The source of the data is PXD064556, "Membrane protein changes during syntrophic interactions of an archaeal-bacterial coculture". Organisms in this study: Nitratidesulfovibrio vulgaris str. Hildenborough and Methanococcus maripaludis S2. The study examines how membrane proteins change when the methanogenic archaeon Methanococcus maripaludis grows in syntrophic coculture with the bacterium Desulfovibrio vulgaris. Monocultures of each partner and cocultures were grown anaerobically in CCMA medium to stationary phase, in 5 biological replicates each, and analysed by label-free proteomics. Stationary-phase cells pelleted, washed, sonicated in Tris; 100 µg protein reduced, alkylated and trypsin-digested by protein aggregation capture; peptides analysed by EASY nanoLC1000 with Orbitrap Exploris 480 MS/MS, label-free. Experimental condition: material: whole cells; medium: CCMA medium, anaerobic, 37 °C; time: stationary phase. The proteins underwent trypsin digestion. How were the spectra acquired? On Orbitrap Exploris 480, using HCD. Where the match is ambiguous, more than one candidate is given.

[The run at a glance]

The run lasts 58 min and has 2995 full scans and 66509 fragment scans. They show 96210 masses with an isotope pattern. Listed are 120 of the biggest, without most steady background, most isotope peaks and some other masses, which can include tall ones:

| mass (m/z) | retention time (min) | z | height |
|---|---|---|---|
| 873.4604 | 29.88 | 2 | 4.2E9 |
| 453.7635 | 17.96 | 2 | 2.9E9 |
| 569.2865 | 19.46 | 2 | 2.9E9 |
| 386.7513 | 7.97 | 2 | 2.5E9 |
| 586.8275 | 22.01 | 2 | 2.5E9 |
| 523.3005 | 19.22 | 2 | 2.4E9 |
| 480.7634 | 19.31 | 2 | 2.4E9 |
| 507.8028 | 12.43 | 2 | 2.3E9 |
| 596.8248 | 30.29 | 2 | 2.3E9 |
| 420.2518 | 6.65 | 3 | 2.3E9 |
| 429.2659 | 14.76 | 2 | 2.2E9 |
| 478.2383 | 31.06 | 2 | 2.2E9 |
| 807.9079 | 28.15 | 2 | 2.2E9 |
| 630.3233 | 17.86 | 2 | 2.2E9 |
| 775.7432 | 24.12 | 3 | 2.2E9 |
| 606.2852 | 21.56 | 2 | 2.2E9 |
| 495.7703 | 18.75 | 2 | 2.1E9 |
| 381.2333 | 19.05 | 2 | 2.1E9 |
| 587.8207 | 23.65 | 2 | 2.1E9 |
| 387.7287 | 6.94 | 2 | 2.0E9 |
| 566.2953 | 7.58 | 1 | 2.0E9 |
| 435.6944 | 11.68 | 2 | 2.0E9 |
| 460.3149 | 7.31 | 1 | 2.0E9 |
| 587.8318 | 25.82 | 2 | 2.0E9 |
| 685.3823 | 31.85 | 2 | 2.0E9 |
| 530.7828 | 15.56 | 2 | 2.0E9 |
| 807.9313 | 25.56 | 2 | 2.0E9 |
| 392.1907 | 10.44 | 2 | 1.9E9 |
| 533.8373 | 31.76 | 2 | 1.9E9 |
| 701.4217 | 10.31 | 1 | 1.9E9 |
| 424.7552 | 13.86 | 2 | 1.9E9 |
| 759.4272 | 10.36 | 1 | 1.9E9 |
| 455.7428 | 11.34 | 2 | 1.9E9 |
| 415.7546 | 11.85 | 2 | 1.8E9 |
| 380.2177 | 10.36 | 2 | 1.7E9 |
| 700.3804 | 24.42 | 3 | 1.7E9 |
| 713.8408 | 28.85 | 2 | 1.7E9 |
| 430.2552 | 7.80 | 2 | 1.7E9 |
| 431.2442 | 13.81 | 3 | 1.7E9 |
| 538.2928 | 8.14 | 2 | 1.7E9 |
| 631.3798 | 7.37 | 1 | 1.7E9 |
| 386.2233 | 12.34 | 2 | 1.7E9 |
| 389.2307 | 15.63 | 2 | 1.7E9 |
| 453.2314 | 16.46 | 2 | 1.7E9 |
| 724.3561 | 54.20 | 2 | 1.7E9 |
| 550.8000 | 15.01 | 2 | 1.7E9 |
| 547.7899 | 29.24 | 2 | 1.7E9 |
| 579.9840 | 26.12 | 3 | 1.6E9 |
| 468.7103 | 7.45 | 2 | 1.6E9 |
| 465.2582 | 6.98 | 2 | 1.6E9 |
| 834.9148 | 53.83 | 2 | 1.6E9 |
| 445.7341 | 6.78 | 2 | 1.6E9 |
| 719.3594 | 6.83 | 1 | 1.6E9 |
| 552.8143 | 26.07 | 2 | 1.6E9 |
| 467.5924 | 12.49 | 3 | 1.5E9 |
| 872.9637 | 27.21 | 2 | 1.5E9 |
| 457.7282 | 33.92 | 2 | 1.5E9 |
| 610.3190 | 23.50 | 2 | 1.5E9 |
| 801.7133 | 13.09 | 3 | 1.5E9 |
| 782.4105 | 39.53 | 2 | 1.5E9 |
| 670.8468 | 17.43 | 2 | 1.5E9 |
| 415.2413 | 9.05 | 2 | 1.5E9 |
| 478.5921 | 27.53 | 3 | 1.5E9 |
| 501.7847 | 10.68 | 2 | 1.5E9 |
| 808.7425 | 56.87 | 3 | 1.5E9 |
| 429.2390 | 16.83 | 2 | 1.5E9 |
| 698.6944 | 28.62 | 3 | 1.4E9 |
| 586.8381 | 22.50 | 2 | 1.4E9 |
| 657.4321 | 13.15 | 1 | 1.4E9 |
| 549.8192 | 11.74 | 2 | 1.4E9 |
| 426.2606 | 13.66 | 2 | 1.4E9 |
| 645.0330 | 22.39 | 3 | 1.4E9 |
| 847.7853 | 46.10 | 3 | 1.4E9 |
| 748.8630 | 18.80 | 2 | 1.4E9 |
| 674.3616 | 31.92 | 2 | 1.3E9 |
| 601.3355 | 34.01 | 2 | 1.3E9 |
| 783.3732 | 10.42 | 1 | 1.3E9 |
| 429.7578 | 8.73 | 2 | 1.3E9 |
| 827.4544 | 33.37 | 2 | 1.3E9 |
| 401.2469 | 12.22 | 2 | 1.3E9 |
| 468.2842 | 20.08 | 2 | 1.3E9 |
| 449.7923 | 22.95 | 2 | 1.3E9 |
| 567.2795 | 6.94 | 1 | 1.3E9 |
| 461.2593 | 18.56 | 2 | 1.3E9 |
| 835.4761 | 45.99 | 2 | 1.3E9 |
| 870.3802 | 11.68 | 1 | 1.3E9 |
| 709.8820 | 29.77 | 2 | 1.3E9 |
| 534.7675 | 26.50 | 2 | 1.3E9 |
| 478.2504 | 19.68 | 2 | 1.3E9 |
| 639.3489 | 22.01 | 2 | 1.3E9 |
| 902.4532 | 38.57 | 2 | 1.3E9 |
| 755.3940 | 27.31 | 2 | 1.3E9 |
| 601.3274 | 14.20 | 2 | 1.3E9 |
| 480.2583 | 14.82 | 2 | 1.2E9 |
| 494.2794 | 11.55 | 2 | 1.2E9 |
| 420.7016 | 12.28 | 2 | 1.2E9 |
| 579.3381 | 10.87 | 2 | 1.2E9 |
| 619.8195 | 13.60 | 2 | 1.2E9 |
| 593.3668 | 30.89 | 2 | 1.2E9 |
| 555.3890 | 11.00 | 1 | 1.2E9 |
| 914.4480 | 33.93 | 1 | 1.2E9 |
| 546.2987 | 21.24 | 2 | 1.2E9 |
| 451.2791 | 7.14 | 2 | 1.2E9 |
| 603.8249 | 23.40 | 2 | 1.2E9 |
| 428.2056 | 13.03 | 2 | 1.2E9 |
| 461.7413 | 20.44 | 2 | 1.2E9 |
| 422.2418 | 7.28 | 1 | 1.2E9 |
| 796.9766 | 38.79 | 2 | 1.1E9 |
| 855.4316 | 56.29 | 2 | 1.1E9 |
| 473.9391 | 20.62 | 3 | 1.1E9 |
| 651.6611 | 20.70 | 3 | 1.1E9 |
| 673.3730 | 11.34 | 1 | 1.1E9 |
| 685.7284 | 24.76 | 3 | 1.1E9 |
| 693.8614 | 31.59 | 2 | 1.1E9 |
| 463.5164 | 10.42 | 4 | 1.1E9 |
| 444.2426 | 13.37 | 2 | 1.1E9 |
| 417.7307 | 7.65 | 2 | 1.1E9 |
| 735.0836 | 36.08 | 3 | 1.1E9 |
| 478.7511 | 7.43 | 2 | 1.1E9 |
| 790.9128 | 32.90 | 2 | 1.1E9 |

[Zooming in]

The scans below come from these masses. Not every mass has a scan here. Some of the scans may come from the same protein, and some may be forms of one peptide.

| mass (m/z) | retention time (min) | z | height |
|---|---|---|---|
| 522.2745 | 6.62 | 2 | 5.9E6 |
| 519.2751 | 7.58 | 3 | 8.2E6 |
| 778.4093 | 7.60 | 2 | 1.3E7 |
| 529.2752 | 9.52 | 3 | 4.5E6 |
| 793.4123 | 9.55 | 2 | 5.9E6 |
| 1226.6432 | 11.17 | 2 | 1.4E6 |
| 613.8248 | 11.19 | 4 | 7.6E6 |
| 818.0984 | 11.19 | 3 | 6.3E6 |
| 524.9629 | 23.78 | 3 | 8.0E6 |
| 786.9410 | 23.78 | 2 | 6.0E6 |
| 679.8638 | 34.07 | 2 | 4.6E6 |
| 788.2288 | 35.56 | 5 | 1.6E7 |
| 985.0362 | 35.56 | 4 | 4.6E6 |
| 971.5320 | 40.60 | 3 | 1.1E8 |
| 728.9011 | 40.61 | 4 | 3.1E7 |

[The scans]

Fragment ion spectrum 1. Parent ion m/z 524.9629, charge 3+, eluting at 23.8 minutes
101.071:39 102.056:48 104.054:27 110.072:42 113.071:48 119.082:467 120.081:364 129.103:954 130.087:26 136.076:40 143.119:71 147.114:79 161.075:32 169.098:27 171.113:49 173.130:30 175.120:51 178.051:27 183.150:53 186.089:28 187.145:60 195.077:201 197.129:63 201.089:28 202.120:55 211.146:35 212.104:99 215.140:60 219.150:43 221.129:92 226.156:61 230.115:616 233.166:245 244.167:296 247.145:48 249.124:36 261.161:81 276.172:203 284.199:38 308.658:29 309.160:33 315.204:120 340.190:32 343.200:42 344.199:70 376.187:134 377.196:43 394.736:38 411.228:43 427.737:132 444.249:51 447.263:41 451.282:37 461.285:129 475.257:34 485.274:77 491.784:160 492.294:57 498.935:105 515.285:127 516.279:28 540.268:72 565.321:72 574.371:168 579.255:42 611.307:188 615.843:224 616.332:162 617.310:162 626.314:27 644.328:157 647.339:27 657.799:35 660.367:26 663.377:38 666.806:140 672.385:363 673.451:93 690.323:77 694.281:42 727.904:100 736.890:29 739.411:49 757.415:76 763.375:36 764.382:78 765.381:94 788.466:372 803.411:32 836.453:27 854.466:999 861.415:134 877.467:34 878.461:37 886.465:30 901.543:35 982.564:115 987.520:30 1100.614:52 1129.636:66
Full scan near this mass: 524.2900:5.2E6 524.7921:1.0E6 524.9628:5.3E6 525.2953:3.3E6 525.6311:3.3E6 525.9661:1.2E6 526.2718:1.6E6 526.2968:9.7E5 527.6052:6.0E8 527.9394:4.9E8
Fragment annotation: 147.114 -> y_1 +K, 244.167 -> y_2 +P, 315.204 -> y_3 +A, 515.285 -> y_5 +AE, 644.328 -> y_6 +E, 757.415 -> y_7 +I, 854.466 -> y_8 +P, 427.737 -> y_8++, 982.564 -> y_9 +K, 491.784 -> y_9++, 615.843 -> y_11++ +TF, 672.385 -> y_12++ +I, 230.115 -> b_2 +TQ, 343.200 -> b_3 +I, 444.249 -> b_4 +T, 1129.636 -> b_10, 565.321 -> b_10++, 129.103 -> y_1-H2O, 130.087 -> y_1-NH3, 226.156 -> y_2-H2O, 626.314 -> y_6-H2O, 836.453 -> y_8-H2O, 663.377 -> y_12-H2O++, 727.904 -> y_13-NH3++, 212.104 -> b_2-H2O, 202.120 -> a_2, 169.098 -> internal-AP, 183.150 -> internal-PI-CO, 187.145 -> internal-IT-CO, 197.129 -> internal-IT-H2O, 201.089 -> internal-EA, 211.146 -> internal-PI, 215.140 -> internal-IT, 221.129 -> internal-TF-CO, 249.124 -> internal-TF, 276.172 -> internal-FK, 340.190 -> internal-PIE, 411.228 -> internal-PIEA, 540.268 -> internal-PIEAE, 611.307 -> internal-PIEAEA, 101.071 -> immonium Q, 102.056 -> immonium E, 120.081 -> immonium F
Candidate: TQITFKPIEAEAPK
P(correct): 0.99
From: Lipoprotein, putative (DVU_1537, Q72BU7, Nitratidesulfovibrio vulgaris)

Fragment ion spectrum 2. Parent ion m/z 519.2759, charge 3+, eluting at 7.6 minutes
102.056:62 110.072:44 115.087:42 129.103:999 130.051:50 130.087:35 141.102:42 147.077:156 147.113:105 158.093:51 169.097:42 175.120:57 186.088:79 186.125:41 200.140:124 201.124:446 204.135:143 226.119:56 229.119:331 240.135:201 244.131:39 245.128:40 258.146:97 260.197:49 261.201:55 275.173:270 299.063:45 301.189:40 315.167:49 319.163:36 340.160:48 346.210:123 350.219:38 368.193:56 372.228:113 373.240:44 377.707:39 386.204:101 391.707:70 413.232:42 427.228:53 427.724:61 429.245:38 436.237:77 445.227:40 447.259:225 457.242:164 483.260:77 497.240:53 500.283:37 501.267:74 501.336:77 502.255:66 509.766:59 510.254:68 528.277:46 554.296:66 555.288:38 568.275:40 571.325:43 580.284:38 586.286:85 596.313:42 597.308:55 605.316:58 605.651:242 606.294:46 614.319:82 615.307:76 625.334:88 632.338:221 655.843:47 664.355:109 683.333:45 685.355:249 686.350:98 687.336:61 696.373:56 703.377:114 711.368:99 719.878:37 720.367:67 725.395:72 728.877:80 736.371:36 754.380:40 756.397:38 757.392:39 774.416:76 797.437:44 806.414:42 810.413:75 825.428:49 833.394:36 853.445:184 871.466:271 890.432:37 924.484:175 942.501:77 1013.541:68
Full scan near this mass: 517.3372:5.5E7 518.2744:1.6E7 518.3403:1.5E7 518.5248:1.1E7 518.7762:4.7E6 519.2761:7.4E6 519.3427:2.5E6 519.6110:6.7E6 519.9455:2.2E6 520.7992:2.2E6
Fragment annotation: 147.077 -> y_1 +Q, 275.173 -> y_2 +K, 346.210 -> y_3 +A, 447.259 -> y_4 +T, 632.338 -> y_6 +NA, 703.377 -> y_7 +A, 774.416 -> y_8 +A, 871.466 -> y_9 +P, 436.237 -> y_9++, 942.501 -> y_10 +A, 1013.541 -> y_11 +A, 571.325 -> y_12++ +K, 664.355 -> y_14++ +AD, 728.877 -> y_15++ +E, 229.119 -> b_2 +VE, 614.319 -> b_6, 685.355 -> b_7 +A, 391.707 -> b_8++ +P, 853.445 -> b_9 +A, 427.228 -> b_9++, 924.484 -> b_10 +A, 555.288 -> b_12++ +NA, 130.051 -> y_1-NH3, 258.146 -> y_2-NH3, 429.245 -> y_4-H2O, 500.283 -> y_5-H2O, 501.267 -> y_5-NH3, 615.307 -> y_6-NH3, 686.350 -> y_7-NH3, 756.397 -> y_8-H2O, 757.392 -> y_8-NH3, 427.724 -> y_9-NH3++, 655.843 -> y_14-NH3++, 719.878 -> y_15-H2O++, 720.367 -> y_15-NH3++, 596.313 -> b_6-H2O, 696.373 -> b_15-H2O++, 201.124 -> a_2, 141.102 -> internal-AP-CO, 158.093 -> internal-AN-CO, 169.097 -> internal-AP, 186.088 -> internal-AN, 200.140 -> internal-KA, 240.135 -> internal-AAP, 244.131 -> internal-DK, 301.189 -> internal-TAK, 315.167 -> internal-ADK, 372.228 -> internal-ATAK, 386.204 -> internal-ADKA, 102.056 -> immonium E
Candidate: VEADKAAPAANATAKQ
P(correct): 0.99
From: Lipoprotein, putative (DVU_1537, Q72BU7, Nitratidesulfovibrio vulgaris)

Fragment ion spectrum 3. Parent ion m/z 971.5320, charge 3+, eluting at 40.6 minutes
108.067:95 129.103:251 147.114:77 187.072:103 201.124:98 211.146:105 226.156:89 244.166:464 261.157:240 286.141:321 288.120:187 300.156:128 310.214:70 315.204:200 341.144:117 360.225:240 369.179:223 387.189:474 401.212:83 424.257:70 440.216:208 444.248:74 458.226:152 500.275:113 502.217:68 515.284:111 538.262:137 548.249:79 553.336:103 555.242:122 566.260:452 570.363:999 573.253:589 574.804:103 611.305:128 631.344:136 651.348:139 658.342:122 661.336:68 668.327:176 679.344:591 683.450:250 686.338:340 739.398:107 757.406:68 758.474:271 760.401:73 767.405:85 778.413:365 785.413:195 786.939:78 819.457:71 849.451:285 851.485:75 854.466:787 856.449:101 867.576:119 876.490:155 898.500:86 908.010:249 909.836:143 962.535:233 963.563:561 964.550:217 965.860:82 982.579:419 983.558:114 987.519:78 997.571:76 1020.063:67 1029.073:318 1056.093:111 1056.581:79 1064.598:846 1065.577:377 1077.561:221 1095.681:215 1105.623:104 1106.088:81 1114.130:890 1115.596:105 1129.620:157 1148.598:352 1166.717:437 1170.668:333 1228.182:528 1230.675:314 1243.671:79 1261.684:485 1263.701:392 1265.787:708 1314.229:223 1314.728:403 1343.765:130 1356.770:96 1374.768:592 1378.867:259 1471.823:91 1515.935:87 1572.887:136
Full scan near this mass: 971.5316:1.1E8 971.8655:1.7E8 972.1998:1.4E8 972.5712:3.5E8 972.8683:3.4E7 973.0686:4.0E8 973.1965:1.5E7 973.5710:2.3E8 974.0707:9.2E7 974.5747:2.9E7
Compared with scan 1, the neutral mass is about 1339.71 Da heavier. The peaks in common include scan 1's y_1, y_2, y_3, y_5, y_7 and y_8.
Fragment annotation: 147.114 -> y_1 +K, 244.166 -> y_2 +P, 315.204 -> y_3 +A, 444.248 -> y_4 +E, 515.284 -> y_5 +A, 757.406 -> y_7 +IE, 854.466 -> y_8 +P, 1129.620 -> y_10 +FK, 1230.675 -> y_11 +T, 1343.765 -> y_12 +I, 1471.823 -> y_13 +Q, 1572.887 -> y_14 +T, 786.939 -> y_14++, 908.010 -> y_16++ +NK, 964.550 -> y_17++ +L, 1029.073 -> y_18++ +E, 1064.598 -> y_19++ +A, 1114.130 -> y_20++ +V, 1170.668 -> y_21++ +I, 1228.182 -> y_22++ +D, 1263.701 -> y_23++ +A, 1314.229 -> y_24++ +T, 876.490 -> y_24+++, 187.072 -> b_2 +AD, 286.141 -> b_3 +V, 387.189 -> b_4 +T, 458.226 -> b_5 +A, 573.253 -> b_6 +D, 686.338 -> b_7 +I, 785.413 -> b_8 +V, 856.449 -> b_9 +A, 129.103 -> y_1-H2O, 226.156 -> y_2-H2O, 739.398 -> y_7-H2O, 1020.063 -> y_18-H2O++, 1105.623 -> y_20-NH3++, 369.179 -> b_4-H2O, 440.216 -> b_5-H2O, 555.242 -> b_6-H2O, 668.327 -> b_7-H2O, 767.405 -> b_8-H2O, 658.342 -> a_7, 965.860 -> prec-NH3+++, 201.124 -> internal-VT, 211.146 -> internal-PI, 288.120 -> internal-TAD, 300.156 -> internal-ADI, 611.305 -> internal-PIEAEA, 1314.728 -> y_24++ iso1
Candidate: ADVTADIVAELNKTQITFKPIEAEAPK
P(correct): 0.99
From: Lipoprotein, putative (DVU_1537, Q72BU7, Nitratidesulfovibrio vulgaris)

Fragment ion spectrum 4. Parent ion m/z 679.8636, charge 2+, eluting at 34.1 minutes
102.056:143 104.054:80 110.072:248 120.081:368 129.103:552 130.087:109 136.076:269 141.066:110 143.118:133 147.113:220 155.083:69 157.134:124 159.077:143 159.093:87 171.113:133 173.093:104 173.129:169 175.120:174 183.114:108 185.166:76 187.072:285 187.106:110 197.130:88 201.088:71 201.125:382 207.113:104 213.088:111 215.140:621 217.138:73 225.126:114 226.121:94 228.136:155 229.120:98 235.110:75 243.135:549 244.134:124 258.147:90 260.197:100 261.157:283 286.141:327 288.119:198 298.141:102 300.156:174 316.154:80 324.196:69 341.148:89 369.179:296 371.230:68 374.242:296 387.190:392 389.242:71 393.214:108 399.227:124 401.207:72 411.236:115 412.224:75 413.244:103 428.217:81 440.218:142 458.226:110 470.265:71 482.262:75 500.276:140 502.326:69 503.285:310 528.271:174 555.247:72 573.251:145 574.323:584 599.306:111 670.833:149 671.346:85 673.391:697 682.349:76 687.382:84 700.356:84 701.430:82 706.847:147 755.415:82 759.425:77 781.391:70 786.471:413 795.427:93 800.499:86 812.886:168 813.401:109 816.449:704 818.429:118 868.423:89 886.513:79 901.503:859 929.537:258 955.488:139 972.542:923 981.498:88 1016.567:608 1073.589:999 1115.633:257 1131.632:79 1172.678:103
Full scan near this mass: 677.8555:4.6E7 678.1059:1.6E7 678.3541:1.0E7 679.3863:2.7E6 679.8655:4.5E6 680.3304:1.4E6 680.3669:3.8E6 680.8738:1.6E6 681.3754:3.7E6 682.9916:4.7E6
Compared with scan 3, this peptide measures about 1553.86 Da lighter. Recurring here: that scan's b_2, b_3, b_4, b_5, b_6 and y_1.
Fragment annotation: 147.113 -> y_1 +K, 261.157 -> y_2 +N, 374.242 -> y_3 +L, 503.285 -> y_4 +E, 574.323 -> y_5 +A, 673.391 -> y_6 +V, 786.471 -> y_7 +I, 901.503 -> y_8 +D, 972.542 -> y_9 +A, 1073.589 -> y_10 +T, 187.072 -> b_2 +AD, 286.141 -> b_3 +V, 387.190 -> b_4 +T, 458.226 -> b_5 +A, 573.251 -> b_6 +D, 129.103 -> y_1-H2O, 130.087 -> y_1-NH3, 369.179 -> b_4-H2O, 440.218 -> b_5-H2O, 555.247 -> b_6-H2O, 159.077 -> a_2, 258.147 -> a_3, 671.346 -> prec-NH3++, 143.118 -> internal-VA-CO, 155.083 -> internal-TA-H2O, 171.113 -> internal-VA, 173.093 -> internal-TA, 173.129 -> internal-VT-CO, 183.114 -> internal-VT-H2O, 201.088 -> internal-AE, 201.125 -> internal-VT, 228.136 -> internal-LN, 229.120 -> internal-DI, 288.119 -> internal-TAD, 298.141 -> internal-DVT-H2O, 300.156 -> internal-ADI, 316.154 -> internal-DVT, 399.227 -> internal-ADIV, 401.207 -> internal-TADI, 413.244 -> internal-IVAE, 428.217 -> internal-AELN, 102.056 -> immonium E
Candidate: ADVTADIVAELNK
P(correct): 0.99
From: Lipoprotein, putative (DVU_1537, Q72BU7, Nitratidesulfovibrio vulgaris)
Probably co-isolated: ELVSLGQELELK/2 at m/z 679.39, with 243.135 -> b_2, 260.197 -> y_2, 389.242 -> y_3, 502.326 -> y_4, 759.425 -> y_6, 816.449 -> y_7, 929.537 -> y_8, 1016.567 -> y_9, 1115.633 -> y_10

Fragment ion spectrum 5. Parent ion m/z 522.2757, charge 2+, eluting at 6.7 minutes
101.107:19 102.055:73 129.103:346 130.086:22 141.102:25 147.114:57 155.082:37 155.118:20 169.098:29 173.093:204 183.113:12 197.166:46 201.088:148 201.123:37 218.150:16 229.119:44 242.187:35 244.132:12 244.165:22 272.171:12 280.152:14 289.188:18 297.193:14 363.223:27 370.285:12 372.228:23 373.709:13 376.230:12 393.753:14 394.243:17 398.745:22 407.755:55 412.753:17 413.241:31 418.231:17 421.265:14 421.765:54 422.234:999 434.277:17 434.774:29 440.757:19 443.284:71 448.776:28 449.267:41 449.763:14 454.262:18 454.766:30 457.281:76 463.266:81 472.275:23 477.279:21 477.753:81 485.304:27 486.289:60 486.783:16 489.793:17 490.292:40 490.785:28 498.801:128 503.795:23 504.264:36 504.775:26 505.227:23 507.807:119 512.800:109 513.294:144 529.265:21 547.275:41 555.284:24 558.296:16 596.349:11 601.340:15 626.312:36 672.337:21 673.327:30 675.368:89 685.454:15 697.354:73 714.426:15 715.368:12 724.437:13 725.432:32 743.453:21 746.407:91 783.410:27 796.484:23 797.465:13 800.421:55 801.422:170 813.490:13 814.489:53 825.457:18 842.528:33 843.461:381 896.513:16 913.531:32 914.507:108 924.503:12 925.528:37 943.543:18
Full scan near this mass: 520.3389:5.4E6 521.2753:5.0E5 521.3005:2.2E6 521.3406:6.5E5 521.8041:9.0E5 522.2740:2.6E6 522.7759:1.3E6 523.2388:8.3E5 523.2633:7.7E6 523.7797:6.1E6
Fragment annotation: 147.114 -> y_1 +K, 218.150 -> y_2 +A, 289.188 -> y_3 +A, 418.231 -> y_4 +E, 547.275 -> y_5 +E, 675.368 -> y_6 +K, 746.407 -> y_7 +A, 373.709 -> y_7++, 843.461 -> y_8 +P, 422.234 -> y_8++, 201.088 -> b_2 +AE, 626.312 -> b_6, 129.103 -> y_1-H2O, 130.086 -> y_1-NH3, 201.123 -> y_2-NH3, 529.265 -> y_5-H2O, 825.457 -> y_8-H2O, 477.753 -> y_9-H2O++, 173.093 -> a_2, 141.102 -> internal-PA-CO, 169.098 -> internal-PA, 297.193 -> internal-PAK, 555.284 -> internal-PAKEE, 101.107 -> immonium K, 102.055 -> immonium E
Candidate: AEPAKEEAAK
P(correct): 0.99
From: Lipoprotein, putative (DVU_1537, Q72BU7, Nitratidesulfovibrio vulgaris)

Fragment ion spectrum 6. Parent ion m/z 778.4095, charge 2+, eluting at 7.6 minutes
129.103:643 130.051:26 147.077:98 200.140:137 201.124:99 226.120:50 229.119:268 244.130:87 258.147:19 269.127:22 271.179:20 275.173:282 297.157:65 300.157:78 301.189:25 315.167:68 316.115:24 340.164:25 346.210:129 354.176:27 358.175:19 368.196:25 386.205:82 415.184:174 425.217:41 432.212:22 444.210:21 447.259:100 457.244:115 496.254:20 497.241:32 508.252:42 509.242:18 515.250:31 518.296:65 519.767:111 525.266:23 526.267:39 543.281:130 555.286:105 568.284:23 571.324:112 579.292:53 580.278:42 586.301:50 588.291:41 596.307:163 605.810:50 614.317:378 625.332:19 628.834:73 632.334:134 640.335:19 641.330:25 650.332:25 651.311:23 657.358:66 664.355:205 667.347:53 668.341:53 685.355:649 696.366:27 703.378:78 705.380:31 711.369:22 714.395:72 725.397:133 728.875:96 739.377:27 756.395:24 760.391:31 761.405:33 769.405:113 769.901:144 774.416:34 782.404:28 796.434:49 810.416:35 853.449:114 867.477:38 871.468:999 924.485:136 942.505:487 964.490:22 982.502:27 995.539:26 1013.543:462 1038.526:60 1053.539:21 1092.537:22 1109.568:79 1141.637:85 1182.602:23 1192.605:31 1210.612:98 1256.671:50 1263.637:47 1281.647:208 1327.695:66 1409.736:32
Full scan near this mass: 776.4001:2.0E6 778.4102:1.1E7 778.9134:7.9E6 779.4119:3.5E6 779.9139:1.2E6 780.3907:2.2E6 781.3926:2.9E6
The same neutral mass as scan 2, in a different charge state and at about the same time. Shared peaks include that scan's y_7, y_8, y_9, y_10, y_11, y_12++, y_14++ and y_15++.
Fragment annotation: 147.077 -> y_1 +Q, 275.173 -> y_2 +K, 346.210 -> y_3 +A, 447.259 -> y_4 +T, 518.296 -> y_5 +A, 632.334 -> y_6 +N, 703.378 -> y_7 +A, 774.416 -> y_8 +A, 871.468 -> y_9 +P, 942.505 -> y_10 +A, 1013.543 -> y_11 +A, 1141.637 -> y_12 +K, 571.324 -> y_12++, 1256.671 -> y_13 +D, 628.834 -> y_13++, 1327.695 -> y_14 +A, 664.355 -> y_14++, 728.875 -> y_15++ +E, 229.119 -> b_2 +VE, 300.157 -> b_3 +A, 415.184 -> b_4 +D, 543.281 -> b_5 +K, 614.317 -> b_6 +A, 685.355 -> b_7 +A, 782.404 -> b_8 +P, 853.449 -> b_9 +A, 924.485 -> b_10 +A, 1038.526 -> b_11 +N, 519.767 -> b_11++, 1109.568 -> b_12 +A, 555.286 -> b_12++, 1210.612 -> b_13 +T, 605.810 -> b_13++, 1281.647 -> b_14 +A, 641.330 -> b_14++, 1409.736 -> b_15 +K, 705.380 -> b_15++, 130.051 -> y_1-NH3, 258.147 -> y_2-NH3, 995.539 -> y_11-H2O, 525.266 -> b_5-H2O, 596.307 -> b_6-H2O, 667.347 -> b_7-H2O, 1092.537 -> b_12-NH3, 1192.605 -> b_13-H2O, 1263.637 -> b_14-H2O, 696.366 -> b_15-H2O++, 201.124 -> a_2, 657.358 -> a_7, 769.405 -> prec-H2O++, 769.901 -> prec-NH3++, 200.140 -> internal-KA, 244.130 -> internal-DK, 271.179 -> internal-KAA, 301.189 -> internal-TAK, 315.167 -> internal-ADK, 316.115 -> internal-EAD, 354.176 -> internal-PAAN, 358.175 -> internal-ANAT, 386.205 -> internal-ADKA, 425.217 -> internal-PAANA, 444.210 -> internal-EADK, 526.267 -> internal-PAANAT
Candidate: VEADKAAPAANATAKQ
P(correct): 0.99
From: Lipoprotein, putative (DVU_1537, Q72BU7, Nitratidesulfovibrio vulgaris)

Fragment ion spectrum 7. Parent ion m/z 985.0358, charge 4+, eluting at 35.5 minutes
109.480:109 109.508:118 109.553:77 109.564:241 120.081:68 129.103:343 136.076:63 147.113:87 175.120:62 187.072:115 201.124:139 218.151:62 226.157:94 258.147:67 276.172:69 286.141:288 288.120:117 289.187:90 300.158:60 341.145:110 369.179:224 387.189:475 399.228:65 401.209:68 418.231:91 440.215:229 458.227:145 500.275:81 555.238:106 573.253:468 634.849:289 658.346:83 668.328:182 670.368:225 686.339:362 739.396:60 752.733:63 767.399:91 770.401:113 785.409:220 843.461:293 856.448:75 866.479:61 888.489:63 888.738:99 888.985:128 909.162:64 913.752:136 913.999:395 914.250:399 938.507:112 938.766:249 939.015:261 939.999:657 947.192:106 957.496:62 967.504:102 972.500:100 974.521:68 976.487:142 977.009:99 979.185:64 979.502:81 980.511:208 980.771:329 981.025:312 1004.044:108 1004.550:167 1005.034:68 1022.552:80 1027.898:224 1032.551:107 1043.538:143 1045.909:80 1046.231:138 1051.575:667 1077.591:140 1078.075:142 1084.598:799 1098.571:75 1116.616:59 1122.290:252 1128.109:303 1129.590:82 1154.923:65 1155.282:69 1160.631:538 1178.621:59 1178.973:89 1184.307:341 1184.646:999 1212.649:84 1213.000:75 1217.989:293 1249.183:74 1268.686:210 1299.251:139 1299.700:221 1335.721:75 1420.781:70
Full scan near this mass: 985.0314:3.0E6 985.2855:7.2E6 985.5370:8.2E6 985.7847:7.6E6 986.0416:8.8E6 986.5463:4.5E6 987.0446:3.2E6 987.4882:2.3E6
Compared with scan 3, the neutral mass is about 1024.54 Da heavier. Recurring here: scan 3's b_3, b_4, b_5, b_6, b_7, b_8, b_9 and y_1. Moved by the same mass, divided by the ion's charge: that scan's y_2 to 1268.686 (y_12 here), y_24+++ to 1217.989 (y_34+++ here).
Fragment annotation: 147.113 -> y_1 +K, 218.151 -> y_2 +A, 289.187 -> y_3 +A, 418.231 -> y_4 +E, 843.461 -> y_8, 972.500 -> y_9 +E, 1043.538 -> y_10 +A, 1268.686 -> y_12 +PK, 634.849 -> y_12++, 670.368 -> y_13++ +A, 770.401 -> y_15++ +AE, 939.999 -> y_18++ +PIE, 1004.044 -> y_19++ +K, 1077.591 -> y_20++ +F, 1128.109 -> y_21++ +T, 1184.646 -> y_22++ +I, 866.479 -> y_24+++ +TQ, 909.162 -> y_25+++ +K, 947.192 -> y_26+++ +N, 1027.898 -> y_28+++ +EL, 1051.575 -> y_29+++ +A, 1084.598 -> y_30+++ +V, 1122.290 -> y_31+++ +I, 1160.631 -> y_32+++ +D, 1184.307 -> y_33+++ +A, 1217.989 -> y_34+++ +T, 913.752 -> y_34++++, 187.072 -> b_2 +AD, 286.141 -> b_3 +V, 387.189 -> b_4 +T, 458.227 -> b_5 +A, 573.253 -> b_6 +D, 686.339 -> b_7 +I, 785.409 -> b_8 +V, 856.448 -> b_9 +A, 1098.571 -> b_11 +EL, 1299.700 -> b_24++, 129.103 -> y_1-H2O, 201.124 -> y_2-NH3, 401.209 -> y_4-NH3, 658.346 -> y_6-NH3, 369.179 -> b_4-H2O, 440.215 -> b_5-H2O, 555.238 -> b_6-H2O, 668.328 -> b_7-H2O, 767.399 -> b_8-H2O, 957.496 -> b_18-NH3++, 258.147 -> a_3, 980.771 -> prec-NH3++++, 226.157 -> internal-KP, 276.172 -> internal-FK, 288.120 -> internal-TAD, 300.158 -> internal-ADI, 399.228 -> internal-ADIV, 120.081 -> immonium F, 913.999 -> y_34++++ iso1, 914.250 -> y_34++++ iso2, 981.025 -> prec-NH3++++ iso1, 1004.550 -> y_19++ iso1
Candidate: ADVTADIVAELNKTQITFKPIEAEAPKAEPAKEEAAK
P(correct): 0.99
From: Lipoprotein, putative (DVU_1537, Q72BU7, Nitratidesulfovibrio vulgaris)

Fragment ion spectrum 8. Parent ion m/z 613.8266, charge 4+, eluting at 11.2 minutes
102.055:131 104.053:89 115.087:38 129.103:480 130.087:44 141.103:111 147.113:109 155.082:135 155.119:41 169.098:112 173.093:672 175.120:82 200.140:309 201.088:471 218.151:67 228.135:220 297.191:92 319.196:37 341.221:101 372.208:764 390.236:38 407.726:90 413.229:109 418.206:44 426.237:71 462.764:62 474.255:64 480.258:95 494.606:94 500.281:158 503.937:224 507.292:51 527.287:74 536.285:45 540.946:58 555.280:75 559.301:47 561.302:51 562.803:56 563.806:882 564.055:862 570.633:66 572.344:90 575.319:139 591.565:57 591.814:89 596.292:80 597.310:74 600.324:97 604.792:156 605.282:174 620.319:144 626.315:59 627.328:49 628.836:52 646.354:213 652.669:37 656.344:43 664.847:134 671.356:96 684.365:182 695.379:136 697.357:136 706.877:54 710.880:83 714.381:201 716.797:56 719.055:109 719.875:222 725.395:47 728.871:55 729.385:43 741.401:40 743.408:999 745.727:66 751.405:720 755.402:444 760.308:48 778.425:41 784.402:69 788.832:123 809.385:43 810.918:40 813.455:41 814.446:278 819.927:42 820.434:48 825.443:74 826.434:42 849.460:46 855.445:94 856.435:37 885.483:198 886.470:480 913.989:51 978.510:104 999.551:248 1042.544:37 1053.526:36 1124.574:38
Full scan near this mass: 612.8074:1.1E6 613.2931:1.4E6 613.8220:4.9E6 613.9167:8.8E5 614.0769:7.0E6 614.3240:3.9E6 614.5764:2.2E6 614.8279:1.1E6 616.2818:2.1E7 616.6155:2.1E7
Compared with scan 5, the neutral mass is about 1408.74 Da heavier. Recurring here: that scan's b_2, b_6, y_1 and y_2.
Fragment annotation: 147.113 -> y_1 +K, 218.151 -> y_2 +A, 319.196 -> y_3 +T, 390.236 -> y_4 +A, 575.319 -> y_6 +AN, 646.354 -> y_7 +A, 743.408 -> y_8 +P, 372.208 -> y_8++, 814.446 -> y_9 +A, 407.726 -> y_9++, 885.483 -> y_10 +A, 507.292 -> y_11++ +K, 600.324 -> y_13++ +AD, 664.847 -> y_14++ +E, 714.381 -> y_15++ +V, 778.425 -> y_16++ +K, 849.460 -> y_18++ +AA, 913.989 -> y_19++ +E, 978.510 -> y_20++ +E, 652.669 -> y_20+++, 1042.544 -> y_21++ +K, 695.379 -> y_21+++, 719.055 -> y_22+++ +A, 751.405 -> y_23+++ +P, 563.806 -> y_23++++, 201.088 -> b_2 +AE, 626.315 -> b_6, 562.803 -> b_11++, 627.328 -> b_12++ +E, 784.402 -> b_15++ +ADK, 819.927 -> b_16++ +A, 855.445 -> b_17++ +A, 570.633 -> b_17+++, 129.103 -> y_1-H2O, 130.087 -> y_1-NH3, 200.140 -> y_2-H2O, 725.395 -> y_8-H2O, 591.814 -> y_13-NH3++, 810.918 -> b_16-H2O++, 173.093 -> a_2, 141.103 -> internal-PA-CO, 169.098 -> internal-PA, 297.191 -> internal-PAK, 426.237 -> internal-EPAK, 555.280 -> internal-PAKEE, 102.055 -> immonium E, 564.055 -> y_23++++ iso1, 820.434 -> b_16++ iso1
Candidate: AEPAKEEAAKVEADKAAPAANATAK
P(correct): 0.99
From: Lipoprotein, putative (DVU_1537, Q72BU7, Nitratidesulfovibrio vulgaris)

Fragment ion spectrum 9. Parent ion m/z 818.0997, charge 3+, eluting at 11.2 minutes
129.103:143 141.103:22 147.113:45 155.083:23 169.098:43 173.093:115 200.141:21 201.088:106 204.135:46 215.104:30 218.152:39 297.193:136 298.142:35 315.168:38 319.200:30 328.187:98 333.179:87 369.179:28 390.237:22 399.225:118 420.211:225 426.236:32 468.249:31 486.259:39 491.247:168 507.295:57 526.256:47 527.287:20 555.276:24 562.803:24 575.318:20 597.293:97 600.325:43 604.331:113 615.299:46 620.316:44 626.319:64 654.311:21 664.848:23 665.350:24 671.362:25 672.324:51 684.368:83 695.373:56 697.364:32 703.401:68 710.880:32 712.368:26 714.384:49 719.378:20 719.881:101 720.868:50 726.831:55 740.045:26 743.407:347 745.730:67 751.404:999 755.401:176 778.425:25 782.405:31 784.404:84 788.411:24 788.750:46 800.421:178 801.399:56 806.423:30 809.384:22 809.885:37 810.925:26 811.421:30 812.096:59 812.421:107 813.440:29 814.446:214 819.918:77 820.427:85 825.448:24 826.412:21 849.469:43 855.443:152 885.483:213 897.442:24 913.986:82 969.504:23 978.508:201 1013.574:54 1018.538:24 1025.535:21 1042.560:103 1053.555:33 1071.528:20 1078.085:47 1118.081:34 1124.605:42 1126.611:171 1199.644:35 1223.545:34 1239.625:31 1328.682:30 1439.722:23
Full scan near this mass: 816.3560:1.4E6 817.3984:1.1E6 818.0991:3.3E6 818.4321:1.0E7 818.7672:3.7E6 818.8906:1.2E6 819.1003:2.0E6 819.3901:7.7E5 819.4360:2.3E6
Same neutral mass as scan 8, at another charge and at about the same time. Shared peaks include that scan's y_14++, y_15++, y_16++, y_18++, y_19++, y_20++, y_21++ and y_23+++.
Fragment annotation: 147.113 -> y_1 +K, 218.152 -> y_2 +A, 319.200 -> y_3 +T, 390.237 -> y_4 +A, 575.318 -> y_6 +AN, 743.407 -> y_8 +PA, 814.446 -> y_9 +A, 885.483 -> y_10 +A, 1013.574 -> y_11 +K, 507.295 -> y_11++, 1199.644 -> y_13 +AD, 600.325 -> y_13++, 1328.682 -> y_14 +E, 664.848 -> y_14++, 714.384 -> y_15++ +V, 778.425 -> y_16++ +K, 849.469 -> y_18++ +AA, 913.986 -> y_19++ +E, 978.508 -> y_20++ +E, 1042.560 -> y_21++ +K, 1078.085 -> y_22++ +A, 1126.611 -> y_23++ +P, 751.404 -> y_23+++, 201.088 -> b_2 +AE, 298.142 -> b_3 +P, 369.179 -> b_4 +A, 626.319 -> b_6 +KE, 897.442 -> b_9 +EAA, 1025.535 -> b_10 +K, 1124.605 -> b_11 +V, 562.803 -> b_11++, 1439.722 -> b_14 +EAD, 784.404 -> b_15++ +K, 819.918 -> b_16++ +A, 855.443 -> b_17++ +A, 1118.081 -> b_23++, 129.103 -> y_1-H2O, 200.141 -> y_2-H2O, 315.168 -> y_7-NH3++, 969.504 -> y_20-H2O++, 809.384 -> b_8-NH3, 810.925 -> b_16-H2O++, 811.421 -> b_16-NH3++, 173.093 -> a_2, 812.096 -> prec-H2O+++, 812.421 -> prec-NH3+++, 141.103 -> internal-PA-CO, 169.098 -> internal-PA, 297.193 -> internal-PAK, 426.236 -> internal-EPAK, 555.276 -> internal-PAKEE, 665.350 -> y_14++ iso1, 820.427 -> b_16++ iso1
Candidate: AEPAKEEAAKVEADKAAPAANATAK
P(correct): 0.99
From: Lipoprotein, putative (DVU_1537, Q72BU7, Nitratidesulfovibrio vulgaris)

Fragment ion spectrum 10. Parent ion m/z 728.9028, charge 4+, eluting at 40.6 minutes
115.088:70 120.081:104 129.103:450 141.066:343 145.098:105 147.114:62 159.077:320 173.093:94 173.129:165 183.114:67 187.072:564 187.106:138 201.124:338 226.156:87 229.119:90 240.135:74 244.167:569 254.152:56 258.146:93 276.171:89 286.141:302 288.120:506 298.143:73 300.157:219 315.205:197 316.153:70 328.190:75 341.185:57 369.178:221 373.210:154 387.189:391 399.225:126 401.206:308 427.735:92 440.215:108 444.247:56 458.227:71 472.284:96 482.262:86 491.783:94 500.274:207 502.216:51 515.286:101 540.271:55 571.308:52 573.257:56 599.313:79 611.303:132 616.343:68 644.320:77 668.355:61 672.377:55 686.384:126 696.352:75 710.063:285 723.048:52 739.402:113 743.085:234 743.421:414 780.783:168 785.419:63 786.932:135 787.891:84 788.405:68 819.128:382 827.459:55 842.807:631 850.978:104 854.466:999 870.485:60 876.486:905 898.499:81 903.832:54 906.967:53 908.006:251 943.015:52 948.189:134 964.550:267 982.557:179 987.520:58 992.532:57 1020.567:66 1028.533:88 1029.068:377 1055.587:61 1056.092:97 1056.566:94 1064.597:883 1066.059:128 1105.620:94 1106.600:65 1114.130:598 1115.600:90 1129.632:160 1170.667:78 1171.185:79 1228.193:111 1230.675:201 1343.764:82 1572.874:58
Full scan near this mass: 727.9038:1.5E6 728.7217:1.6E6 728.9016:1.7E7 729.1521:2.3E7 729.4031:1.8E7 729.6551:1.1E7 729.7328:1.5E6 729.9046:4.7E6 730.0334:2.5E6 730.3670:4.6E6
Same neutral mass as scan 3, in a different charge state and at about the same time. The peaks in common include that scan's y_16++, y_17++, y_18++, y_19++, y_20++, y_21++, y_22++ and y_24+++.
Fragment annotation: 147.114 -> y_1 +K, 244.167 -> y_2 +P, 315.205 -> y_3 +A, 444.247 -> y_4 +E, 515.286 -> y_5 +A, 258.146 -> y_5++, 644.320 -> y_6 +E, 854.466 -> y_8 +PI, 427.735 -> y_8++, 982.557 -> y_9 +K, 491.783 -> y_9++, 328.190 -> y_9+++, 1129.632 -> y_10 +F, 1230.675 -> y_11 +T, 1343.764 -> y_12 +I, 672.377 -> y_12++, 1572.874 -> y_14 +TQ, 786.932 -> y_14++, 850.978 -> y_15++ +K, 908.006 -> y_16++ +N, 964.550 -> y_17++ +L, 1029.068 -> y_18++ +E, 686.384 -> y_18+++, 1064.597 -> y_19++ +A, 710.063 -> y_19+++, 1114.130 -> y_20++ +V, 743.085 -> y_20+++, 1170.667 -> y_21++ +I, 780.783 -> y_21+++, 1228.193 -> y_22++ +D, 819.128 -> y_22+++, 842.807 -> y_23+++ +A, 876.486 -> y_24+++ +T, 187.072 -> b_2 +AD, 286.141 -> b_3 +V, 387.189 -> b_4 +T, 458.227 -> b_5 +A, 573.257 -> b_6 +D, 785.419 -> b_8 +IV, 129.103 -> y_1-H2O, 226.156 -> y_2-H2O, 739.402 -> y_7-H2O, 1020.567 -> y_18-NH3++, 1055.587 -> y_19-H2O++, 1056.092 -> y_19-NH3++, 1105.620 -> y_20-NH3++, 369.178 -> b_4-H2O, 440.215 -> b_5-H2O, 159.077 -> a_2, 145.098 -> internal-TA-CO, 173.093 -> internal-TA, 173.129 -> internal-VT-CO, 183.114 -> internal-VT-H2O, 201.124 -> internal-VT, 229.119 -> internal-DI, 276.171 -> internal-FK, 288.120 -> internal-TAD, 298.143 -> internal-EAP, 300.157 -> internal-ADI, 316.153 -> internal-DVT, 399.225 -> internal-ADIV, 401.206 -> internal-TADI, 540.271 -> internal-PIEAE, 611.303 -> internal-PIEAEA, 120.081 -> immonium F, 743.421 -> y_20+++ iso1
Candidate: ADVTADIVAELNKTQITFKPIEAEAPK
P(correct): 0.99
From: Lipoprotein, putative (DVU_1537, Q72BU7, Nitratidesulfovibrio vulgaris)

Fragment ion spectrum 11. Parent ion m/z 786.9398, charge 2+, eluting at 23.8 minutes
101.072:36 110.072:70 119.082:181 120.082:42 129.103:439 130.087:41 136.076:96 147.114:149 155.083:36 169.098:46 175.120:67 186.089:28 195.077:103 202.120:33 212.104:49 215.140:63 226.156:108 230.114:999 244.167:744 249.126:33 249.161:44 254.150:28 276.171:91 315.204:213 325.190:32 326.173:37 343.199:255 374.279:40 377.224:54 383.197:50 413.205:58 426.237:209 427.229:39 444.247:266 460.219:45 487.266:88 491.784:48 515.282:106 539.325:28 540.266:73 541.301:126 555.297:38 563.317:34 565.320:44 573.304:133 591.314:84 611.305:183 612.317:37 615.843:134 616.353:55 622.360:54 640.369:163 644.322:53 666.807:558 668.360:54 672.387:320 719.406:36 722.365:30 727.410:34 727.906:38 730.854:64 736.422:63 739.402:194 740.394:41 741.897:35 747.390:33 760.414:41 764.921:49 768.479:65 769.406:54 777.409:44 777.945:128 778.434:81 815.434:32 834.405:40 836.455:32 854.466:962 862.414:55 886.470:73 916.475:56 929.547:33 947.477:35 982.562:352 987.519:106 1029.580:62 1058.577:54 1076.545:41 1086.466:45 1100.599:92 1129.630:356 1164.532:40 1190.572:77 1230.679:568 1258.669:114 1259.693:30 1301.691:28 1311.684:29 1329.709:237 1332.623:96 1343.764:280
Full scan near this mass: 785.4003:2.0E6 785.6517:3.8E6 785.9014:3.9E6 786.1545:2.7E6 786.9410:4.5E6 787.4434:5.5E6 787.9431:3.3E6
The same neutral mass as scan 1, at another charge and at about the same time. The peaks in common include that scan's y_3, y_5, y_6, y_8, y_9, y_9++, y_11++ and y_12++.
Fragment annotation: 147.114 -> y_1 +K, 244.167 -> y_2 +P, 315.204 -> y_3 +A, 515.282 -> y_5 +AE, 644.322 -> y_6 +E, 854.466 -> y_8 +PI, 982.562 -> y_9 +K, 491.784 -> y_9++, 1230.679 -> y_11 +TF, 615.843 -> y_11++, 1343.764 -> y_12 +I, 672.387 -> y_12++, 230.114 -> b_2 +TQ, 343.199 -> b_3 +I, 444.247 -> b_4 +T, 591.314 -> b_5 +F, 719.406 -> b_6 +K, 929.547 -> b_8 +PI, 1129.630 -> b_10 +EA, 565.320 -> b_10++, 1258.669 -> b_11 +E, 1329.709 -> b_12 +A, 129.103 -> y_1-H2O, 130.087 -> y_1-NH3, 226.156 -> y_2-H2O, 739.402 -> y_7-H2O, 836.455 -> y_8-H2O, 727.410 -> y_13-H2O++, 727.906 -> y_13-NH3++, 212.104 -> b_2-H2O, 325.190 -> b_3-H2O, 326.173 -> b_3-NH3, 426.237 -> b_4-H2O, 573.304 -> b_5-H2O, 202.120 -> a_2, 563.317 -> a_5, 169.098 -> internal-AP, 215.140 -> internal-IT, 249.126 -> internal-TF, 276.171 -> internal-FK, 540.266 -> internal-PIEAE, 611.305 -> internal-PIEAEA, 101.072 -> immonium Q, 120.082 -> immonium F
Candidate: TQITFKPIEAEAPK
P(correct): 0.99
From: Lipoprotein, putative (DVU_1537, Q72BU7, Nitratidesulfovibrio vulgaris)

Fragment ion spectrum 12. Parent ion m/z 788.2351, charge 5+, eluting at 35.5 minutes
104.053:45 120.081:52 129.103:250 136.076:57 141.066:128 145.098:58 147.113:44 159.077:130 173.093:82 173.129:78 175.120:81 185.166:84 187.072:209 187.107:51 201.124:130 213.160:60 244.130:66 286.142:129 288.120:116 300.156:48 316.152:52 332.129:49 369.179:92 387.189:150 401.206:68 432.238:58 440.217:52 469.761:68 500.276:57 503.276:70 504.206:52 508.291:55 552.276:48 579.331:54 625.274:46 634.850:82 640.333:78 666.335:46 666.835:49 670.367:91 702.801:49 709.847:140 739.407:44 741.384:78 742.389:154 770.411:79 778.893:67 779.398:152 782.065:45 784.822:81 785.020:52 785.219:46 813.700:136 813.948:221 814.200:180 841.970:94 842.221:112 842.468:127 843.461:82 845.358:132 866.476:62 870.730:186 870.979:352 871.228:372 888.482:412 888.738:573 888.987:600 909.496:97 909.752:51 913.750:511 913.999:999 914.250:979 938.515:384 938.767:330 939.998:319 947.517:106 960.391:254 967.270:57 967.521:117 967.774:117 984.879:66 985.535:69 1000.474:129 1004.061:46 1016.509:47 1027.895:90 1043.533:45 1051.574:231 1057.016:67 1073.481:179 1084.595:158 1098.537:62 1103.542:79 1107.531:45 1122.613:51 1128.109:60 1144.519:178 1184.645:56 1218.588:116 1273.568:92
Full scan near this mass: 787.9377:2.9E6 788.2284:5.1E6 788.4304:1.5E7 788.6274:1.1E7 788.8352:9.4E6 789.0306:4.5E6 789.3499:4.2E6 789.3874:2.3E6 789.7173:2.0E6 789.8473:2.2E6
Same neutral mass as scan 7, in a different charge state and at about the same time. The peaks in common include scan 7's y_15++, y_18++, y_21++, y_22++, y_24+++, y_28+++, y_29+++ and y_30+++.
Fragment annotation: 147.113 -> y_1 +K, 145.098 -> y_3++ +AA, 843.461 -> y_8, 1043.533 -> y_10 +AE, 634.850 -> y_12++ +PK, 670.367 -> y_13++ +A, 770.411 -> y_15++ +AE, 939.998 -> y_18++ +PIE, 1128.109 -> y_21++ +TFK, 1184.645 -> y_22++ +I, 866.476 -> y_24+++ +TQ, 984.879 -> y_27+++ +LNK, 1027.895 -> y_28+++ +E, 1051.574 -> y_29+++ +A, 1084.595 -> y_30+++ +V, 187.072 -> b_2 +AD, 286.142 -> b_3 +V, 387.189 -> b_4 +T, 129.103 -> y_1-H2O, 201.124 -> y_2-NH3, 401.206 -> y_4-NH3, 369.179 -> b_4-H2O, 440.217 -> b_5-H2O, 159.077 -> a_2, 784.822 -> prec-NH3^5, 120.081 -> immonium F, 785.020 -> prec-NH3^5 iso1, 785.219 -> prec-NH3^5 iso2
Candidate: ADVTADIVAELNKTQITFKPIEAEAPKAEPAKEEAAK
P(correct): 0.90
From: Lipoprotein, putative (DVU_1537, Q72BU7, Nitratidesulfovibrio vulgaris)
Probably co-isolated: IVEGMTEQFMKEHPDINITPVYAGIYR/4 at m/z 788.65, with 175.120 -> y_1, 213.160 -> b_2, 508.291 -> y_4, 579.331 -> y_5, 742.389 -> y_6, 938.515 -> y_8

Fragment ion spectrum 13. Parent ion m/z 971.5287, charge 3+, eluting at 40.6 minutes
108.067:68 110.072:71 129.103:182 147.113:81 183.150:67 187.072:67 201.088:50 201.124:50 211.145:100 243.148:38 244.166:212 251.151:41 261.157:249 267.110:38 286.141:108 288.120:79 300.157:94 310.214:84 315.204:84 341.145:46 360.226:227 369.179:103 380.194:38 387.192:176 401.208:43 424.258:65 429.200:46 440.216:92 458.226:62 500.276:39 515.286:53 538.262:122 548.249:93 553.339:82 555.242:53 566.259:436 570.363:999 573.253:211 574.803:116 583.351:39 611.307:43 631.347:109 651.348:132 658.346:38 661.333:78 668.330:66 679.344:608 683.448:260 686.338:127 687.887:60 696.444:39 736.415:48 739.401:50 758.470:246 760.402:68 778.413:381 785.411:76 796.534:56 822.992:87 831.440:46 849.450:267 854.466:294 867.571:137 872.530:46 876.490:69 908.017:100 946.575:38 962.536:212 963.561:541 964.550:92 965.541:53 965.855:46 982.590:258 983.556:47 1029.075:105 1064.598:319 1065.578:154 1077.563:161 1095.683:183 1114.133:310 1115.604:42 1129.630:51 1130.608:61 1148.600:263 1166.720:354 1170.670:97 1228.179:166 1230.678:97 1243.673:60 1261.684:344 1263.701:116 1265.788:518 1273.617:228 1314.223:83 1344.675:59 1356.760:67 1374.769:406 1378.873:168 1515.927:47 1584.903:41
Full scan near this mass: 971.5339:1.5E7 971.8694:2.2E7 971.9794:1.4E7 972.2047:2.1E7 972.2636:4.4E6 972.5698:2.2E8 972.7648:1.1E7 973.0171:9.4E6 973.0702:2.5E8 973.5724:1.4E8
Same precursor as scan 3 and at about the same time. Recurring here: that scan's y_18++, y_19++, y_20++, y_21++, y_22++, y_23++, y_24++ and y_24+++.
Fragment annotation: 147.113 -> y_1 +K, 244.166 -> y_2 +P, 315.204 -> y_3 +A, 515.286 -> y_5 +AE, 854.466 -> y_8 +PIE, 1129.630 -> y_10 +FK, 1230.678 -> y_11 +T, 736.415 -> y_13++ +QI, 964.550 -> y_17++, 1029.075 -> y_18++ +E, 1064.598 -> y_19++ +A, 1114.133 -> y_20++ +V, 1170.670 -> y_21++ +I, 1228.179 -> y_22++ +D, 1263.701 -> y_23++ +A, 1314.223 -> y_24++ +T, 876.490 -> y_24+++, 187.072 -> b_2 +AD, 286.141 -> b_3 +V, 387.192 -> b_4 +T, 458.226 -> b_5 +A, 573.253 -> b_6 +D, 686.338 -> b_7 +I, 785.411 -> b_8 +V, 129.103 -> y_1-H2O, 739.401 -> y_7-H2O, 965.541 -> y_9-NH3, 369.179 -> b_4-H2O, 440.216 -> b_5-H2O, 555.242 -> b_6-H2O, 668.330 -> b_7-H2O, 658.346 -> a_7, 965.855 -> prec-NH3+++, 288.120 -> internal-TAD, 300.157 -> internal-ADI, 401.208 -> internal-TADI, 611.307 -> internal-PIEAEA
Candidate: ADVTADIVAELNKTQITFKPIEAEAPK
P(correct): 0.99
From: Lipoprotein, putative (DVU_1537, Q72BU7, Nitratidesulfovibrio vulgaris)

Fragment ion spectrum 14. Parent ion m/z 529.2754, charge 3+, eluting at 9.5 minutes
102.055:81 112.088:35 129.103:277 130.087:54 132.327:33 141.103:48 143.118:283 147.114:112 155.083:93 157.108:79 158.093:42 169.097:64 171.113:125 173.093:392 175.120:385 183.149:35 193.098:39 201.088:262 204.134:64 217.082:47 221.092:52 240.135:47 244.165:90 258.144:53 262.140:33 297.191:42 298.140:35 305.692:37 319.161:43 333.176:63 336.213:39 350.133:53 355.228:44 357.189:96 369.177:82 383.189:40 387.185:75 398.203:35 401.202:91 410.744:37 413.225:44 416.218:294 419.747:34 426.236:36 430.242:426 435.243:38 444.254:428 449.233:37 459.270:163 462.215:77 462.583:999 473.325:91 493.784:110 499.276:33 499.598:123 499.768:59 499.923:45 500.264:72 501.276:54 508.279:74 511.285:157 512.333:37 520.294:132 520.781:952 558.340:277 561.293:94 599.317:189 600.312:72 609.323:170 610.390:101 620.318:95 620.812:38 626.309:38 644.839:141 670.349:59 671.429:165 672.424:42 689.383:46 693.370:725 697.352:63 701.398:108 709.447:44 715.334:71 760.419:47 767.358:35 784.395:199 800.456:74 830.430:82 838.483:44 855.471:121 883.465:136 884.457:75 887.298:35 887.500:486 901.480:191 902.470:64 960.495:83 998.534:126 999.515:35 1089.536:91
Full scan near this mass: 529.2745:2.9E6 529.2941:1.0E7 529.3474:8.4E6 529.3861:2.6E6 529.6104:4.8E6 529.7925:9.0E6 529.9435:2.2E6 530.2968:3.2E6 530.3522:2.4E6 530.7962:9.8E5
Against scan 5, the neutral mass is about 542.27 Da heavier. Recurring here: that scan's b_2, b_6 and y_1. Shifted by that mass, divided by the ion's charge: scan 5's y_2 to 760.419 (y_7 here), y_4 to 960.495 (y_9 here), y_5 to 1089.536 (y_10 here), y_7++ to 644.839 (y_12++ here), y_8++ to 693.370 (y_13++ here).
Fragment annotation: 147.114 -> y_1 +K, 262.140 -> y_2 +D, 333.176 -> y_3 +A, 462.215 -> y_4 +E, 561.293 -> y_5 +V, 689.383 -> y_6 +K, 760.419 -> y_7 +A, 960.495 -> y_9 +EA, 1089.536 -> y_10 +E, 609.323 -> y_11++ +K, 644.839 -> y_12++ +A, 693.370 -> y_13++ +P, 462.583 -> y_13+++, 201.088 -> b_2 +AE, 298.140 -> b_3 +P, 369.177 -> b_4 +A, 626.309 -> b_6 +KE, 129.103 -> y_1-H2O, 130.087 -> y_1-NH3, 600.312 -> y_11-H2O++, 240.135 -> b_5-H2O++, 173.093 -> a_2, 297.191 -> internal-PAK, 387.185 -> internal-KEE, 426.236 -> internal-EPAK, 102.055 -> immonium E
Candidate: AEPAKEEAAKVEADK
P(correct): 0.99
From: Lipoprotein, putative (DVU_1537, Q72BU7, Nitratidesulfovibrio vulgaris)
Probably co-isolated: RAEIEANVR/2 at m/z 529.29, with 175.120 -> y_1, 357.189 -> b_3, 459.270 -> y_4, 599.317 -> b_5, 670.349 -> b_6, 701.398 -> y_6, 784.395 -> b_7, 830.430 -> y_7, 883.465 -> b_8

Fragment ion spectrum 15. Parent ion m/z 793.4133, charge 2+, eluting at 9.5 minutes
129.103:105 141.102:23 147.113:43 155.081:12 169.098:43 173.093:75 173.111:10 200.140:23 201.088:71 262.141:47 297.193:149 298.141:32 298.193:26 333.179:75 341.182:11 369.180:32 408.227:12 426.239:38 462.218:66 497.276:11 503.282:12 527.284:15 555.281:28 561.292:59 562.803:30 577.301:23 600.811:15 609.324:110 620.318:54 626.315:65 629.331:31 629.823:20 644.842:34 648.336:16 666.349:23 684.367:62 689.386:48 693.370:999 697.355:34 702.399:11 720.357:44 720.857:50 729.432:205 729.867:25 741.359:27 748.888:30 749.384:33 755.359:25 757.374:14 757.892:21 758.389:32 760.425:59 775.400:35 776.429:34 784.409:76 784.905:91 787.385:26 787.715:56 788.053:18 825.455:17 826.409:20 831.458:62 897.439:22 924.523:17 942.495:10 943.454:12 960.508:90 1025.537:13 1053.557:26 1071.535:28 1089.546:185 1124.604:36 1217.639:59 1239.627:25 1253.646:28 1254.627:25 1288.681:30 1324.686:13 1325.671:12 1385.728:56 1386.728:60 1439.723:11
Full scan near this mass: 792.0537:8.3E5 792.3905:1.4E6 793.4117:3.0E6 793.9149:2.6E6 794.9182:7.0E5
Same neutral mass as scan 14, at another charge and at about the same time. Shared peaks include scan 14's y_5, y_6, y_7, y_9, y_10, y_11++, y_12++ and y_13++.
Fragment annotation: 147.113 -> y_1 +K, 262.141 -> y_2 +D, 333.179 -> y_3 +A, 462.218 -> y_4 +E, 561.292 -> y_5 +V, 689.386 -> y_6 +K, 760.425 -> y_7 +A, 831.458 -> y_8 +A, 960.508 -> y_9 +E, 1089.546 -> y_10 +E, 1217.639 -> y_11 +K, 609.324 -> y_11++, 1288.681 -> y_12 +A, 644.842 -> y_12++, 1385.728 -> y_13 +P, 693.370 -> y_13++, 757.892 -> y_14++ +E, 201.088 -> b_2 +AE, 298.141 -> b_3 +P, 369.180 -> b_4 +A, 497.276 -> b_5 +K, 626.315 -> b_6 +E, 755.359 -> b_7 +E, 826.409 -> b_8 +A, 897.439 -> b_9 +A, 1025.537 -> b_10 +K, 1124.604 -> b_11 +V, 562.803 -> b_11++, 1253.646 -> b_12 +E, 1324.686 -> b_13 +A, 1439.723 -> b_14 +D, 720.357 -> b_14++, 129.103 -> y_1-H2O, 942.495 -> y_9-H2O, 1071.535 -> y_10-H2O, 600.811 -> y_11-NH3++, 684.367 -> y_13-H2O++, 748.888 -> y_14-H2O++, 749.384 -> y_14-NH3++, 173.093 -> a_2, 341.182 -> a_4, 784.409 -> prec-H2O++, 784.905 -> prec-NH3++, 141.102 -> internal-PA-CO, 169.098 -> internal-PA, 200.140 -> internal-AK, 297.193 -> internal-PAK, 426.239 -> internal-EPAK, 555.281 -> internal-PAKEE, 720.857 -> b_14++ iso1, 758.389 -> y_14++ iso1, 1386.728 -> y_13 iso1
Candidate: AEPAKEEAAKVEADK
P(correct): 0.99
From: Lipoprotein, putative (DVU_1537, Q72BU7, Nitratidesulfovibrio vulgaris)

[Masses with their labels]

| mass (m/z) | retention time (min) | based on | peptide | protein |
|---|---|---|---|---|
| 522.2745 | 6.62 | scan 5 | AEPAKEEAAK | Lipoprotein, putative (Q72BU7) |
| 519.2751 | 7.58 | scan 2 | VEADKAAPAANATAKQ | Lipoprotein, putative (Q72BU7) |
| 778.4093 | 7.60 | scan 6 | VEADKAAPAANATAKQ | Lipoprotein, putative (Q72BU7) |
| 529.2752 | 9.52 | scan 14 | AEPAKEEAAKVEADK | Lipoprotein, putative (Q72BU7) |
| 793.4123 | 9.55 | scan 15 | AEPAKEEAAKVEADK | Lipoprotein, putative (Q72BU7) |
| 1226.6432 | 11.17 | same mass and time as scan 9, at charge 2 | AEPAKEEAAKVEADKAAPAANATAK | Lipoprotein, putative (Q72BU7) |
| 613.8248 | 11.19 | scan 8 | AEPAKEEAAKVEADKAAPAANATAK | Lipoprotein, putative (Q72BU7) |
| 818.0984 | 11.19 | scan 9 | AEPAKEEAAKVEADKAAPAANATAK | Lipoprotein, putative (Q72BU7) |
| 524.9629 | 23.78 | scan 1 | TQITFKPIEAEAPK | Lipoprotein, putative (Q72BU7) |
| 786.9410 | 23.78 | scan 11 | TQITFKPIEAEAPK | Lipoprotein, putative (Q72BU7) |
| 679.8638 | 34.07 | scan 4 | ADVTADIVAELNK | Lipoprotein, putative (Q72BU7) |
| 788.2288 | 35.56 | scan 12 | ADVTADIVAELNKTQITFKPIEAEAPKAEPAKEEAAK | Lipoprotein, putative (Q72BU7) |
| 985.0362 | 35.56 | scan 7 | ADVTADIVAELNKTQITFKPIEAEAPKAEPAKEEAAK | Lipoprotein, putative (Q72BU7) |
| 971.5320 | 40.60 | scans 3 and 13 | ADVTADIVAELNKTQITFKPIEAEAPK | Lipoprotein, putative (Q72BU7) |
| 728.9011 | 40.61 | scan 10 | ADVTADIVAELNKTQITFKPIEAEAPK | Lipoprotein, putative (Q72BU7) |

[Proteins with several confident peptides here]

- Scans 1, 2, 3, 4, 5, 6, 7, 8, 9, 10, 11, 12, 13, 14 and 15: 8 peptides of Lipoprotein, putative (DVU_1537, Q72BU7, Nitratidesulfovibrio vulgaris). These scans cover residues 136-188 of its 188 residues.